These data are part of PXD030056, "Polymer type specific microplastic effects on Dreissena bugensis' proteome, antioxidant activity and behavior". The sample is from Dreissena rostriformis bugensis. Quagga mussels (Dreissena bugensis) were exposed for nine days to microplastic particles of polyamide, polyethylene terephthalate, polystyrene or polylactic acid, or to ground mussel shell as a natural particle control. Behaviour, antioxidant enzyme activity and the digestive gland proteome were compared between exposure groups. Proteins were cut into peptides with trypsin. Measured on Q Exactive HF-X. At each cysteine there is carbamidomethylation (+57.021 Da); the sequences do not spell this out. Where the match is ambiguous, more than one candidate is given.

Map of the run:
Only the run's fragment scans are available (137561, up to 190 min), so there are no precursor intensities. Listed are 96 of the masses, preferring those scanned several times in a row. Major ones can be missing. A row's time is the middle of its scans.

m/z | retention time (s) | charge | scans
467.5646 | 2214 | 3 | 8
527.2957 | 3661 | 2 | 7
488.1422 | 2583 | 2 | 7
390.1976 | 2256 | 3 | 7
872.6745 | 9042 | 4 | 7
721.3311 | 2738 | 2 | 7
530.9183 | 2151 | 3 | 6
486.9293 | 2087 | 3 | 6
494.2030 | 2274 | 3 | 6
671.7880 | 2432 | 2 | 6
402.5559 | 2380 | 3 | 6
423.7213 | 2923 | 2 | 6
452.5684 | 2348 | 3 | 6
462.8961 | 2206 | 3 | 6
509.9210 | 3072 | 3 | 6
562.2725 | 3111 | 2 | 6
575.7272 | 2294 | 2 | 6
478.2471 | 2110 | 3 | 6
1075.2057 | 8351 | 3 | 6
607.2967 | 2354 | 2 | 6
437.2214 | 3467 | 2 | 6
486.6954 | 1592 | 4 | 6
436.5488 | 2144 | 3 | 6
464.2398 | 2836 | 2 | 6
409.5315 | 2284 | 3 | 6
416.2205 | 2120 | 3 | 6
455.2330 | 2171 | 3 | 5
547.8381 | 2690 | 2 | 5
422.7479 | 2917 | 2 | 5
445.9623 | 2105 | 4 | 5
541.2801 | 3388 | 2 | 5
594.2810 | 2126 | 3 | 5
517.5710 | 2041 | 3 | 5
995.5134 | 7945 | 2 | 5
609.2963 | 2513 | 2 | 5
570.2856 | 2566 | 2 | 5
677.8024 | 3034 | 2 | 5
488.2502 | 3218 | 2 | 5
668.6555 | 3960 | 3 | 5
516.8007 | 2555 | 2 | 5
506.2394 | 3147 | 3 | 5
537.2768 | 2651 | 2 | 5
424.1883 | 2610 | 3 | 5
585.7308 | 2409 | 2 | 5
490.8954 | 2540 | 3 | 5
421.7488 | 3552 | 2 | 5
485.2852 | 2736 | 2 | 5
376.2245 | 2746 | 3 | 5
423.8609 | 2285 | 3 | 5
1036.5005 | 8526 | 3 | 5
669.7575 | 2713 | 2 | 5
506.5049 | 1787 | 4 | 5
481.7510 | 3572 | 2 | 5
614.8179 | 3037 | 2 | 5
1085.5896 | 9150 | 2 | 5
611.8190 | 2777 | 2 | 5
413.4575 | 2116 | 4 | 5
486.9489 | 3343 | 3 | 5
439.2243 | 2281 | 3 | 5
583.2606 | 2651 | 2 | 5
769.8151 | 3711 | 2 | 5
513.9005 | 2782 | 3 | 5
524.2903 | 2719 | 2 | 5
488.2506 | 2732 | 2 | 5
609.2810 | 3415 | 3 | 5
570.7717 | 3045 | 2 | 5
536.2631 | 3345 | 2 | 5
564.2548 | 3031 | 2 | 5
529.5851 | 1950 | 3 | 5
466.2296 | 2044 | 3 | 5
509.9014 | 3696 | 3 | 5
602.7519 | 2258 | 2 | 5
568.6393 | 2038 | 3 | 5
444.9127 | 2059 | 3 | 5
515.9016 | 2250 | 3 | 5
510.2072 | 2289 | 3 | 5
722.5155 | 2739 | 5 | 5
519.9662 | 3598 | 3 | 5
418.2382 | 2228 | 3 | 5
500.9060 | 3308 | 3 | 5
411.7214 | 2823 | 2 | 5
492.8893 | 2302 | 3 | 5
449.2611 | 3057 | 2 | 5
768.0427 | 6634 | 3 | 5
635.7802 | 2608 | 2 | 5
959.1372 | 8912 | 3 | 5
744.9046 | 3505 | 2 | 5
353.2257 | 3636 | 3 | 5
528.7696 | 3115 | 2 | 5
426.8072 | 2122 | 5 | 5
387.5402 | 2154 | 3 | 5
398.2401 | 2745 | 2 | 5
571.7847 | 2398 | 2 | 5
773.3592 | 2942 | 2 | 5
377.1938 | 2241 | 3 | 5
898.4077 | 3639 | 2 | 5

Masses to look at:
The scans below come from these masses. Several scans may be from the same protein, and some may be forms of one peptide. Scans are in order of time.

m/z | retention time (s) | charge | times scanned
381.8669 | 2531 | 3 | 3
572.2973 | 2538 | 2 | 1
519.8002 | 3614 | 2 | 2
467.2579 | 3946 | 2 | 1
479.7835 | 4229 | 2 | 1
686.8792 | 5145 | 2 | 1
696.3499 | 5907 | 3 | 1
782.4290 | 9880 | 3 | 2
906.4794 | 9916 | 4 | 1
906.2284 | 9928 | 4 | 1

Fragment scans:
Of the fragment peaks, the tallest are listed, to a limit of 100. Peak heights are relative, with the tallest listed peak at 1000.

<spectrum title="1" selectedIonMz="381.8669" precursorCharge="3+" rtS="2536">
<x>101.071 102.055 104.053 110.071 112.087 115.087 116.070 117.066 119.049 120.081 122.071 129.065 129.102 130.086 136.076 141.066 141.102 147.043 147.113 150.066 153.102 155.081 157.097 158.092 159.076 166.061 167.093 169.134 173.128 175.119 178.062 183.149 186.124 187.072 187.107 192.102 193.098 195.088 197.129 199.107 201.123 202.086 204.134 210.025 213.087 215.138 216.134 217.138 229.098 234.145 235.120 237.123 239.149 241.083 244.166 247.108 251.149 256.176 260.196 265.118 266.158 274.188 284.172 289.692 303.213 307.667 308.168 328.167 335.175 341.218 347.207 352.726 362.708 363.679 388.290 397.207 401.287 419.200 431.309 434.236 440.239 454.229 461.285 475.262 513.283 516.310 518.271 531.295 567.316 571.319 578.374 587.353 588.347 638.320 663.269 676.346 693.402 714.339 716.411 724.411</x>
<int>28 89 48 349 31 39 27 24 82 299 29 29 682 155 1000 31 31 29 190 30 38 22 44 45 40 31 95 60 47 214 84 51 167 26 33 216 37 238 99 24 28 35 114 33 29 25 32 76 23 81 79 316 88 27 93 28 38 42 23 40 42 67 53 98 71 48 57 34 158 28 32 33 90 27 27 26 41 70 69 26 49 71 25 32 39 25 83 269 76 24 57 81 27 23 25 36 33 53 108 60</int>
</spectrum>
Shortlist:
1. YTYGKPVMGK (99%)
Interpreted peaks: {"imm(M)": 104.053, "y1-H2O": 129.102, "y1-NH3": 130.086, "imm(Y)": 136.076, "y1": 147.113, "y2-H2O": 186.124, "y2-NH3": 187.107, "y2": 204.134, "a2": 237.123, "b2-H2O": 247.108, "b2": 265.118, "PVM internal": 328.167, "y3": 335.175, "y8^2+": 440.239, "y5": 531.295, "y7": 716.411}

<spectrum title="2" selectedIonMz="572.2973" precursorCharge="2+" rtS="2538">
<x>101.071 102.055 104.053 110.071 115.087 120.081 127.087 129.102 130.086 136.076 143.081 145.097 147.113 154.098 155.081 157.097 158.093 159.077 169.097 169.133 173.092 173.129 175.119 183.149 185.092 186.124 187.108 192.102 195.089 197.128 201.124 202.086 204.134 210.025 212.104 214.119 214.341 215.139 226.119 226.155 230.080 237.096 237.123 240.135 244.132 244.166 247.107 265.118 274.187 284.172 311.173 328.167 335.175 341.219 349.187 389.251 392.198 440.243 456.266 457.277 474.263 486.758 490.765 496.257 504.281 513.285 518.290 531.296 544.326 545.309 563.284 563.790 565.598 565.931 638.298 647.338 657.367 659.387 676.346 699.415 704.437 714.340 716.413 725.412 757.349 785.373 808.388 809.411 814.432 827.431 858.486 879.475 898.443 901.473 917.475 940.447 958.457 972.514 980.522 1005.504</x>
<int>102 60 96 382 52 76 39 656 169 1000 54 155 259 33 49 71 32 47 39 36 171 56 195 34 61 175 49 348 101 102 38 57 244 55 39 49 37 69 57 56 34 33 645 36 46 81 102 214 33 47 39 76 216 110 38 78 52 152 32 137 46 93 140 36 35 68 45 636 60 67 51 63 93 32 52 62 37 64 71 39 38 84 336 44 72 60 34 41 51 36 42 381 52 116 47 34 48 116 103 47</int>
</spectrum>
Same neutral mass as scan 1, at another charge and at about the same time. The peaks in common include scan 1's b2, y1, y2, y3, y5, y7 and y8^2+.
Shortlist:
1. YTYGKPVMGK (99%)
Interpreted peaks: {"imm(M)": 104.053, "y1-H2O": 129.102, "y1-NH3": 130.086, "imm(Y)": 136.076, "y1": 147.113, "PV-CO internal": 169.133, "y2-H2O": 186.124, "y2-NH3": 187.108, "PV internal": 197.128, "y2": 204.134, "KP internal": 226.155, "a2": 237.123, "b2-H2O": 247.107, "b2": 265.118, "PVM internal": 328.167, "y3": 335.175, "YGK internal": 349.187, "y8^2+": 440.243, "KPVM internal": 456.266, "y9^2+": 490.765, "y5": 531.296, "y6": 659.387, "y7": 716.413, "b7": 809.411, "y8": 879.475, "y9": 980.522}

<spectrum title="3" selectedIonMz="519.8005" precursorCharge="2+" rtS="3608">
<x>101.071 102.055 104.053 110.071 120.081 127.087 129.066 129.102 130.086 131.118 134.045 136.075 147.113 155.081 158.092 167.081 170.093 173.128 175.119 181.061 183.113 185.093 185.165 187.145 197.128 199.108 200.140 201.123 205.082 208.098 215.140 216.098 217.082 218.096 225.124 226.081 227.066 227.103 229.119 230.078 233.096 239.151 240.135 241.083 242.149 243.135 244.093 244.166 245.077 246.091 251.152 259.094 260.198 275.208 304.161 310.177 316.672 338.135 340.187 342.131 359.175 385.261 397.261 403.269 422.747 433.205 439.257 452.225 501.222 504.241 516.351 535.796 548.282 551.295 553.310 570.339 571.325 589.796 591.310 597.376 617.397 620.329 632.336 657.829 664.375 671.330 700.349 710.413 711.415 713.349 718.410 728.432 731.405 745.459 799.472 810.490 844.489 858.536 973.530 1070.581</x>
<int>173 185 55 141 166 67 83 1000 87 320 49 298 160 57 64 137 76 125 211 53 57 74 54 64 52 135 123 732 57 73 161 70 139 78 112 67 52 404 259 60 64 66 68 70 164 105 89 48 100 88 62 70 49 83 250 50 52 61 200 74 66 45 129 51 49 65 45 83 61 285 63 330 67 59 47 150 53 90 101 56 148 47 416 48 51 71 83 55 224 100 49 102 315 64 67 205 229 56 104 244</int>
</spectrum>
Shortlist:
1. DIVNTVHIK (99%)
Interpreted peaks: {"imm(H)": 110.071, "y1-H2O": 129.102, "y1-NH3": 130.086, "y1": 147.113, "a2": 201.123, "b2": 229.119, "y2": 260.198, "b3-H2O": 310.177, "y3": 397.261, "y5": 597.376, "y6": 711.415, "y7": 810.490}
Further peaks fit a co-eluting peptide: LQDEPELVKAEER, charge 3, m/z 519.27; its peaks: y1 175.119, b2 242.149, y2 304.161, y3 433.205, y4 504.241, y5 632.336, y6 731.405, y7 844.489, y8 973.530

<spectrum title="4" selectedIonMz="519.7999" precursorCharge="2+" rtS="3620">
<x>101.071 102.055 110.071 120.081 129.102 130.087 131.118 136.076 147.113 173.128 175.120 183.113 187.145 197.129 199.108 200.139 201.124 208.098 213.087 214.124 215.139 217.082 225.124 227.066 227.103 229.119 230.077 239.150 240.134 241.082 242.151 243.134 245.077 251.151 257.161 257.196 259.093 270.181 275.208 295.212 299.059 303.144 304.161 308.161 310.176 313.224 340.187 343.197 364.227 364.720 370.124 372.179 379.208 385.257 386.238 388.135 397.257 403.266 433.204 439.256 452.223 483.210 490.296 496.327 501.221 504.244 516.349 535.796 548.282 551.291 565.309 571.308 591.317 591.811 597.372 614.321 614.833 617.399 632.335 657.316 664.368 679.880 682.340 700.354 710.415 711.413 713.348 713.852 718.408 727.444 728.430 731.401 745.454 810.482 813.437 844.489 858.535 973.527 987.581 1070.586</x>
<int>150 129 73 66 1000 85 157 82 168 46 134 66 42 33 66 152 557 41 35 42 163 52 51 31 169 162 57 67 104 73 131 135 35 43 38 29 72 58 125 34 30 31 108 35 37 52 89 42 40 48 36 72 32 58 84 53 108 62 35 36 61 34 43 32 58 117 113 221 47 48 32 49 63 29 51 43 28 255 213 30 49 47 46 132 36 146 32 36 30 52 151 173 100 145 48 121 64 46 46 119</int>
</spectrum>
The same precursor as scan 3 and at about the same time. The peaks in common include that scan's b2, y1, y3, y5, y6 and y7.
Shortlist:
1. DIVNTVHIK (99%)
Interpreted peaks: {"imm(H)": 110.071, "y1-H2O": 129.102, "y1-NH3": 130.087, "y1": 147.113, "a2": 201.124, "b2": 229.119, "b3-H2O": 310.176, "y3": 397.257, "y4": 496.327, "y5": 597.372, "y6": 711.413, "y7": 810.482}
Further peaks fit a co-eluting peptide: AKIEEELQTLQKK, charge 3, m/z 519.97; its peaks: b2 200.139, y2 275.208, b3 313.224, y3 403.266, y4 516.349, b5 571.308, y5 617.399, b6 700.354, y6 745.454, b7 813.437, y7 858.535, y8 987.581

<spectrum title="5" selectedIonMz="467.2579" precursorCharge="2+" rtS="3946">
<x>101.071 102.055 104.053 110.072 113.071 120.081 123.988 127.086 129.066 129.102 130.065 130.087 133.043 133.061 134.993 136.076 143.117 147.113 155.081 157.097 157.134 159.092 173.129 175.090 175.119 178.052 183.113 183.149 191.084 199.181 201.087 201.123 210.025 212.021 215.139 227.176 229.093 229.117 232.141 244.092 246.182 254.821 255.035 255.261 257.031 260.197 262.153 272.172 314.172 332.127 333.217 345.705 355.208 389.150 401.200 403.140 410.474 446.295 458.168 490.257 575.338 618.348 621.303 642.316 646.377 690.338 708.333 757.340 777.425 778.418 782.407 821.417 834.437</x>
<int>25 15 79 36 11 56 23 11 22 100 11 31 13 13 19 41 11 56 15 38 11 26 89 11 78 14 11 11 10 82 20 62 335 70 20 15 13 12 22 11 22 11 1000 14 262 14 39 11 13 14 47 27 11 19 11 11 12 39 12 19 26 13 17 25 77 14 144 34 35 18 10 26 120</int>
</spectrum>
Shortlist:
1. VGMAEISVK (99%)
Interpreted peaks: {"imm(E)": 102.055, "imm(M)": 104.053, "a2": 129.102, "y1-NH3": 130.087, "y1": 147.113, "b2": 157.097, "y4-NH3^2+": 215.139, "y2": 246.182, "y3": 333.217, "y4": 446.295, "y5": 575.338, "y6": 646.377, "y7": 777.425, "y8": 834.437}

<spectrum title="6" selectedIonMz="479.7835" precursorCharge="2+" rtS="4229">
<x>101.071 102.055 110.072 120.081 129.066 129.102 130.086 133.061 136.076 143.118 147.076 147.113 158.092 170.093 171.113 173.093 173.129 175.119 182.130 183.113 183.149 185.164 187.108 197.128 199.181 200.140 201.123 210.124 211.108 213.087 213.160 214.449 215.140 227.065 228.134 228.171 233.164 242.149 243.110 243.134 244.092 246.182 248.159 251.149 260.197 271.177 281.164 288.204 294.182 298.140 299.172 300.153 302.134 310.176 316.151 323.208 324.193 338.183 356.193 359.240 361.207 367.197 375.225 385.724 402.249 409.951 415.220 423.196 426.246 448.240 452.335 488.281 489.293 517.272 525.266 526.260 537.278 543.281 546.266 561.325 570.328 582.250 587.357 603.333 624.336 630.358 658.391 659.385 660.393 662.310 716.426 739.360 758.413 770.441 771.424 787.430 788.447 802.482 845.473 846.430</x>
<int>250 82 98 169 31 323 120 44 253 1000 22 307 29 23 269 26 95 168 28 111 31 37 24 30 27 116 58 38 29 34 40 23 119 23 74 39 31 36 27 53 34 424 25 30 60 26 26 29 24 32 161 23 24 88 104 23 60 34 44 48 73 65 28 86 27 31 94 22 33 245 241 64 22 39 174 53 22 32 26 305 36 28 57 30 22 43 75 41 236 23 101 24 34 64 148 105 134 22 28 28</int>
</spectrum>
Shortlist:
1. GIQVLSDVK (99%)
Interpreted peaks: {"imm(Q)": 101.071, "y1-H2O": 129.102, "y1-NH3": 130.086, "a2": 143.118, "y1": 147.113, "b2": 171.113, "LS-CO internal": 173.129, "LS-H2O internal": 183.113, "VL-CO internal": 185.164, "QV-CO internal": 200.140, "LS internal": 201.123, "VL internal": 213.160, "QV internal": 228.134, "y2-H2O": 228.171, "IQ internal": 242.149, "y2": 246.182, "a3": 271.177, "y5^2+": 281.164, "LSD-H2O internal": 298.140, "b3": 299.172, "SDV internal": 302.134, "LSD internal": 316.151, "y3": 361.207, "y7-H2O^2+": 385.724, "VLSD internal": 415.220, "y4": 448.240, "y5": 561.325, "y6": 660.393, "y7-H2O": 770.441, "y7-NH3": 771.424, "y7": 788.447}
Further peaks fit a co-eluting peptide: GIEAVEAIR, charge 2, m/z 479.27; its peaks: y1 175.119, y2 288.204, b3 300.153, y3 359.240, y4 488.281, y6 658.391, y7 787.430

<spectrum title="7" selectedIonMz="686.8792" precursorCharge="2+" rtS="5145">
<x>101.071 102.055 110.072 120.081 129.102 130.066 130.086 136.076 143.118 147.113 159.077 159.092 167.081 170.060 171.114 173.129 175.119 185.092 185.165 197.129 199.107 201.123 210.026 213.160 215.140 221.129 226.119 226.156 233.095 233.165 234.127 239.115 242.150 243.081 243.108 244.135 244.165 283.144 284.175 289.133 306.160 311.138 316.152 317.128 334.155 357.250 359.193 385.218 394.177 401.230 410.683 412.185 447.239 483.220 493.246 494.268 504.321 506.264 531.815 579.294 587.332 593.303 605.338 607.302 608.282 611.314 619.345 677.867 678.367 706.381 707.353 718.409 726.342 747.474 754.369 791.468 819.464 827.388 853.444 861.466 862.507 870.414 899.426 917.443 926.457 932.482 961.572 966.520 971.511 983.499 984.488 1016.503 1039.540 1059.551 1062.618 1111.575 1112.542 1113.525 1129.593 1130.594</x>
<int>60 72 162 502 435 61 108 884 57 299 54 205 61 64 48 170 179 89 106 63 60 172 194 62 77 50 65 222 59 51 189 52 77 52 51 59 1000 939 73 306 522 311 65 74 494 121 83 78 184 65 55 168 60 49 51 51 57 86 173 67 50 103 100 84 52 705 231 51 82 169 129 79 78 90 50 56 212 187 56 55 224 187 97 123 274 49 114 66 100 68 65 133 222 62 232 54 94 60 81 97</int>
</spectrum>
Shortlist:
1. YFTVDKYVLPK (99%)
Interpreted peaks: {"imm(F)": 120.081, "y1-H2O": 129.102, "y1-NH3": 130.086, "imm(Y)": 136.076, "y1": 147.113, "TV-CO internal": 173.129, "VL-CO internal": 185.165, "TV internal": 201.123, "VL internal": 213.160, "y2-H2O": 226.156, "y2": 244.165, "a2": 283.144, "b2": 311.138, "TVD internal": 316.152, "y3": 357.250, "b3-H2O": 394.177, "b3": 412.185, "b4-H2O": 493.246, "KYVL internal": 504.321, "VDKY internal": 506.264, "y9^2+": 531.815, "p-H2O^2+": 677.867, "p-NH3^2+": 678.367, "y6": 747.474, "b6": 754.369, "y7": 862.507, "b7-H2O": 899.426, "b7": 917.443, "y8": 961.572, "b8": 1016.503, "y9": 1062.618, "b9-H2O": 1111.575, "b9": 1129.593, "b9 isotope": 1130.594}

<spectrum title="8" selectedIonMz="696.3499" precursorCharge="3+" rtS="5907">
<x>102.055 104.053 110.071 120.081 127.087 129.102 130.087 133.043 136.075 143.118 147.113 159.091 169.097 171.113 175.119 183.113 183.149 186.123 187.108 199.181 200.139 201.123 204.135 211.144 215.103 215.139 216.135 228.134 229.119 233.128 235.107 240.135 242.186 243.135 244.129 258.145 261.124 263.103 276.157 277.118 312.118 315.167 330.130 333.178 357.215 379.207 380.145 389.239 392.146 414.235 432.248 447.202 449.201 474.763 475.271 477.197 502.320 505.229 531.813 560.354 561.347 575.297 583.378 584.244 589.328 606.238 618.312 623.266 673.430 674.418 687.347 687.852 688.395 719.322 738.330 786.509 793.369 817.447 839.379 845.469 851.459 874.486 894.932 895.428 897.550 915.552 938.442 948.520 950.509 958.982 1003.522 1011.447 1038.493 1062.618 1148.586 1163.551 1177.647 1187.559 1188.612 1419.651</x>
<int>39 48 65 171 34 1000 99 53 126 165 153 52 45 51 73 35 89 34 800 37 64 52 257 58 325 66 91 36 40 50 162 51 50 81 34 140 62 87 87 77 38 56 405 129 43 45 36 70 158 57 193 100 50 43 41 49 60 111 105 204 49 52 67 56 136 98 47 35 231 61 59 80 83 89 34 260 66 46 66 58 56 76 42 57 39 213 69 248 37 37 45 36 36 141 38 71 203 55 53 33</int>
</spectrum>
Shortlist:
1. GLKDTYDMSKPYWLIEK (90%)
Interpreted peaks: {"imm(E)": 102.055, "imm(M)": 104.053, "y1-H2O": 129.102, "y1-NH3": 130.087, "imm(Y)": 136.075, "a2": 143.118, "y1": 147.113, "imm(W)": 159.091, "b2": 171.113, "b5^2+": 258.145, "y2": 276.157, "y3": 389.239, "b4": 414.235, "y7^2+": 474.763, "y4": 502.320, "y5": 688.395, "b7": 793.369, "y6": 851.459, "y14^2+": 894.932, "y14^2+ isotope": 895.428, "y7": 948.520, "y15^2+": 958.982, "b9": 1011.447}
Further peaks fit a co-eluting peptide: DVDFELIKVEGK, charge 2, m/z 696.38; its peaks: y2 204.135, b2 215.103, b3 330.130, y3 333.178, y4 432.248, b4 477.197, b5 606.238, b6 719.322, y7 786.509, y8 915.552, y9 1062.618, y10 1177.647, b10 1188.612

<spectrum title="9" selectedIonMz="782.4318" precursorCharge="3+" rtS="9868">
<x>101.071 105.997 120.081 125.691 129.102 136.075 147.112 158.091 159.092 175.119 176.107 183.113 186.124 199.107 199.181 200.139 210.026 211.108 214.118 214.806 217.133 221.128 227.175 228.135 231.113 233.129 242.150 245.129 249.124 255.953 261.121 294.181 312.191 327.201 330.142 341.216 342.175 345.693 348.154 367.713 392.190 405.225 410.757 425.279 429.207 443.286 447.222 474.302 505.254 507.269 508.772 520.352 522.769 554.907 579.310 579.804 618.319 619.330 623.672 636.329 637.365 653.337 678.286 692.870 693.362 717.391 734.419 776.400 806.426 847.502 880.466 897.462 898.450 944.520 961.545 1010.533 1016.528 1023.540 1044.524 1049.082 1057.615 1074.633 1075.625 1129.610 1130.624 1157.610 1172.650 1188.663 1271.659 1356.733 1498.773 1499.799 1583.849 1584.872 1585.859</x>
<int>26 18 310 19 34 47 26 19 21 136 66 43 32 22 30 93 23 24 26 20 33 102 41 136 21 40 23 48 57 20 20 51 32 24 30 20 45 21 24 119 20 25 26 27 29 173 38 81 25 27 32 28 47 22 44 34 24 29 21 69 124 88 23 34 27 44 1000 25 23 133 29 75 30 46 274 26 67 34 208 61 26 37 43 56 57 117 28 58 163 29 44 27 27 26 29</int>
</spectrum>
Shortlist:
1. FTTFRPFFINLNLPYSVIR (99%)
Interpreted peaks: {"imm(F)": 120.081, "imm(Y)": 136.075, "y1-NH3": 158.091, "y1": 175.119, "IN-CO internal": 200.139, "PF-CO internal": 217.133, "a2": 221.128, "IN internal": 228.135, "b2-H2O": 231.113, "PY-CO internal": 233.129, "PF internal": 245.129, "b2": 249.124, "PY internal": 261.121, "PYS-H2O internal": 330.142, "INL internal": 341.216, "NLN internal": 342.175, "PYS internal": 348.154, "y6^2+": 367.713, "TFR internal": 405.225, "PYSV internal": 447.222, "y4": 474.302, "b8^2+": 522.769, "b9^2+": 579.310, "b10^2+": 636.329, "y5": 637.365, "b5": 653.337, "b11^2+": 692.870, "y6-NH3": 717.391, "y6": 734.419, "b13^2+": 806.426, "y7": 847.502, "b7": 897.462, "y8-NH3": 944.520, "y8": 961.545, "a8": 1016.528, "b8": 1044.524, "y17^2+": 1049.082, "y9-NH3": 1057.615, "y9": 1074.633, "a9": 1129.610, "b9": 1157.610, "y10": 1188.663, "b10": 1271.659, "b12": 1498.773}

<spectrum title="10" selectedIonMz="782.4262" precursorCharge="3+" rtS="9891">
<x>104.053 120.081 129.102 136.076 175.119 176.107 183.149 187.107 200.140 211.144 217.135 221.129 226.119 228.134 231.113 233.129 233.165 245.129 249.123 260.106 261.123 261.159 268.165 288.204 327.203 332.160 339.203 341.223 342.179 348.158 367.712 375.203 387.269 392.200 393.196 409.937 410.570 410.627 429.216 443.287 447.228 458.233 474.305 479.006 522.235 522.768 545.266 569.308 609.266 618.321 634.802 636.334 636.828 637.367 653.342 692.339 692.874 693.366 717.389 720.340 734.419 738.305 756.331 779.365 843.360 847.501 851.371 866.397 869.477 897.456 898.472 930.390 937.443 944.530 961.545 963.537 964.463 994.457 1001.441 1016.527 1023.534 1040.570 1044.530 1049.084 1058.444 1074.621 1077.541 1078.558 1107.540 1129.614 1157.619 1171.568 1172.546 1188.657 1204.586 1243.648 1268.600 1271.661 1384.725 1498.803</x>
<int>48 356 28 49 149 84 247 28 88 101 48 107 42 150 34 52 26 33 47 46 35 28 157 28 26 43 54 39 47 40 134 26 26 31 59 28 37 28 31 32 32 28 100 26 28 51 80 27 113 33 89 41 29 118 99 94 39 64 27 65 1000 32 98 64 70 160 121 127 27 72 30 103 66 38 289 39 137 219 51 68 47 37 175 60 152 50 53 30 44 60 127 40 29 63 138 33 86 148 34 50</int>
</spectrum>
The same precursor as scan 9 and at about the same time. The peaks in common include that scan's y5, y6, y6^2+, y7, y8, y9, y10 and y17^2+.
Shortlist:
1. FTTFRPFFINLNLPYSVIR (90%)
Interpreted peaks: {"imm(F)": 120.081, "imm(Y)": 136.076, "y1": 175.119, "LP-CO internal": 183.149, "SV internal": 187.107, "IN-CO internal": 200.140, "LP internal": 211.144, "PF-CO internal": 217.135, "a2": 221.129, "IN internal": 228.134, "b2-H2O": 231.113, "PY-CO internal": 233.129, "FI-CO internal": 233.165, "PF internal": 245.129, "b2": 249.123, "PY internal": 261.123, "FI internal": 261.159, "y2": 288.204, "b3-H2O": 332.160, "NLN internal": 342.179, "PYS internal": 348.158, "y6^2+": 367.712, "FIN internal": 375.203, "y3": 387.269, "PFF internal": 392.200, "y4": 474.305, "b8^2+": 522.768, "b10^2+": 636.334, "y5": 637.367, "b5": 653.342, "b11^2+": 692.874, "y6-NH3": 717.389, "y6": 734.419, "y7": 847.501, "b7": 897.456, "y8-NH3": 944.530, "y8": 961.545, "y17-NH3^2+": 1040.570, "b8": 1044.530, "y17^2+": 1049.084, "y9": 1074.621, "a9": 1129.614, "b9": 1157.619, "y10": 1188.657, "b10": 1271.661, "b11": 1384.725, "b12": 1498.803}

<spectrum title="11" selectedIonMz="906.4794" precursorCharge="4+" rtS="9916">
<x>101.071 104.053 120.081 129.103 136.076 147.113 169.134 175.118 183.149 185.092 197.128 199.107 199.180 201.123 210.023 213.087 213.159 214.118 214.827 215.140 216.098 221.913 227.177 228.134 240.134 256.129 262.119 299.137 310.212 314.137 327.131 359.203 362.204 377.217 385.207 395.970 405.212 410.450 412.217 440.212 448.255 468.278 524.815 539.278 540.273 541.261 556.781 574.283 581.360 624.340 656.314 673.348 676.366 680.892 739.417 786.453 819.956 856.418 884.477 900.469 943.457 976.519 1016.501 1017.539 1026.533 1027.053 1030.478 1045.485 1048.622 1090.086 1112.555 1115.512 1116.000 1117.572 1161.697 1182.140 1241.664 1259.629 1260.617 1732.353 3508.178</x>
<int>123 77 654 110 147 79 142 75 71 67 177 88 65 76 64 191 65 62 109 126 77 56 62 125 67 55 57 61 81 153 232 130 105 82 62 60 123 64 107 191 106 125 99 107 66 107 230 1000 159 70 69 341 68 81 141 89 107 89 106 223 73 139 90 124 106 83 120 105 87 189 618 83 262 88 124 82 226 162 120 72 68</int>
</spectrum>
Shortlist:
1. KM[+15.9949]HFNVPVLLSELNPTDVQLAFPDNIVPDSQK picked at isotope +1 (40%)
2. KM[+15.9949]HFNVPVLLSELN[+0.9840]PTDVQLAFPDNIVPDSQK (10%)
3. KMHFNVPVLLSELNP[+15.9949]TDVQLAFPDNIVPDSQK picked at isotope +1 (10%)
4. KMHFNVP[+15.9949]VLLSELNPTDVQLAFPDNIVPDSQK picked at isotope +1 (10%)
Interpreted peaks for the first candidate: {"imm(Q)": 101.071, "imm(M)": 104.053, "imm(F)": 120.081, "y1-H2O": 129.103, "y1": 147.113, "PVL internal": 310.212, "PTD internal": 314.137, "PDN internal": 327.131, "y3": 362.204, "a3": 385.207, "PDNI internal": 440.212, "PDNIV internal": 539.278, "PTDVQ internal": 541.261, "y10^2+": 556.781, "y5": 574.283, "y6-NH3": 656.314, "y6": 673.348, "y8": 900.469, "y10": 1112.555, "b21^2+": 1182.140, "y11": 1259.629}

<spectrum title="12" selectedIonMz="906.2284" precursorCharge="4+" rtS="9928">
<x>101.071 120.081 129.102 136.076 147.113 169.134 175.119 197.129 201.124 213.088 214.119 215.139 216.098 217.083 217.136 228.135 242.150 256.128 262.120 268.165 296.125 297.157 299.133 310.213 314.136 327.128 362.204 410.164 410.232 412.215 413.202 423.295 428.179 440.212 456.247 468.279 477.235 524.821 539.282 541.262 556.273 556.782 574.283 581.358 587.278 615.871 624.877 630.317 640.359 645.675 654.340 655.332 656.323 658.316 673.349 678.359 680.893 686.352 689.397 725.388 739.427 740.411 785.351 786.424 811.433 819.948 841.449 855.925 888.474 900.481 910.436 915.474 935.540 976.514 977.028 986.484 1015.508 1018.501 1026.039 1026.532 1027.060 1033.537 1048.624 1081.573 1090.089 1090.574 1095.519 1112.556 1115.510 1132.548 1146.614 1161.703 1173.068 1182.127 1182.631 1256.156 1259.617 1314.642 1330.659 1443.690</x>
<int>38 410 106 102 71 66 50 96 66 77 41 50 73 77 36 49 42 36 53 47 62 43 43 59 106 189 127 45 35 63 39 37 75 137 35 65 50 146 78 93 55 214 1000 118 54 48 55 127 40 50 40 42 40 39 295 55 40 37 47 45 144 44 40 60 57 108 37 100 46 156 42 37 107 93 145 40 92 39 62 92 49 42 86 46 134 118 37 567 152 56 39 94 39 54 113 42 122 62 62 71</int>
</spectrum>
Shortlist:
1. KM[+15.9949]HFNVPVLLSELNPTDVQLAFPDNIVPDSQK (90%)
Interpreted peaks: {"imm(Q)": 101.071, "imm(F)": 120.081, "y1-H2O": 129.102, "y1": 147.113, "VP-CO internal": 169.134, "VP internal": 197.129, "LS internal": 201.124, "PD internal": 213.088, "NV internal": 214.119, "SQ internal": 216.098, "SE internal": 217.083, "LN internal": 228.135, "QL internal": 242.150, "FN internal": 262.120, "PTD-H2O internal": 296.125, "PVL internal": 310.213, "PTD internal": 314.136, "PDN internal": 327.128, "y3": 362.204, "b3": 413.202, "PVLL internal": 423.295, "NPTD internal": 428.179, "PDNI internal": 440.212, "DVQL internal": 456.247, "y4": 477.235, "PDNIV internal": 539.282, "PTDVQ internal": 541.262, "y5-H2O": 556.273, "y10^2+": 556.782, "y5": 574.283, "y11^2+": 630.317, "y6-H2O": 655.332, "y6-NH3": 656.323, "y6": 673.349, "y7": 786.424, "b14-NH3^2+": 811.433, "b14^2+": 819.948, "y8": 900.481, "b17^2+": 976.514, "y9": 1015.508, "b18^2+": 1026.039, "b18^2+ isotope": 1026.532, "y10-NH3": 1095.519, "y10": 1112.556, "b20^2+": 1146.614, "b21^2+": 1182.127, "b21^2+ isotope": 1182.631, "y11": 1259.617, "y12": 1330.659}

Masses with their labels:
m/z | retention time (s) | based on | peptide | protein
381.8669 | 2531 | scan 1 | YTYGKPVMGK | Uncharacterized protein (A0A9D4C424)
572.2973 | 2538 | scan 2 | YTYGKPVMGK | Uncharacterized protein (A0A9D4C424)
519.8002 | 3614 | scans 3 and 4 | DIVNTVHIK | Uncharacterized protein (A0A9D4C424)
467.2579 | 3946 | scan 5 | VGMAEISVK | Uncharacterized protein (A0A9D4C424)
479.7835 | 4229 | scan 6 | GIQVLSDVK | Uncharacterized protein (A0A9D4C424)
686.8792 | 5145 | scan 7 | YFTVDKYVLPK | Uncharacterized protein (A0A9D4C424)
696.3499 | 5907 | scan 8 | GLKDTYDMSKPYWLIEK | Uncharacterized protein (A0A9D4C424)
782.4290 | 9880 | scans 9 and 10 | FTTFRPFFINLNLPYSVIR | Uncharacterized protein (A0A9D4C424)
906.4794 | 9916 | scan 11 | KM[+15.9949]HFNVPVLLSELNPTDVQLAFPDNIVPDSQK picked at isotope +1 (only a guess) | Uncharacterized protein (A0A9D4C424), if the peptide is right
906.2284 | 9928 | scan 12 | KM[+15.9949]HFNVPVLLSELNPTDVQLAFPDNIVPDSQK | Uncharacterized protein (A0A9D4C424)

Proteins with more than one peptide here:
- Scans 1, 2, 3, 4, 5, 6, 7, 8, 9, 10 and 12: 8 peptides of Uncharacterized protein (DPMN_059409, A0A9D4C424, Dreissena polymorpha). These scans cover residues 202-212, 238-247, 433-449, 628-636, 727-745, 791-799, 815-823 and 845-876 of its 2813 residues. Scan 11 may belong here too.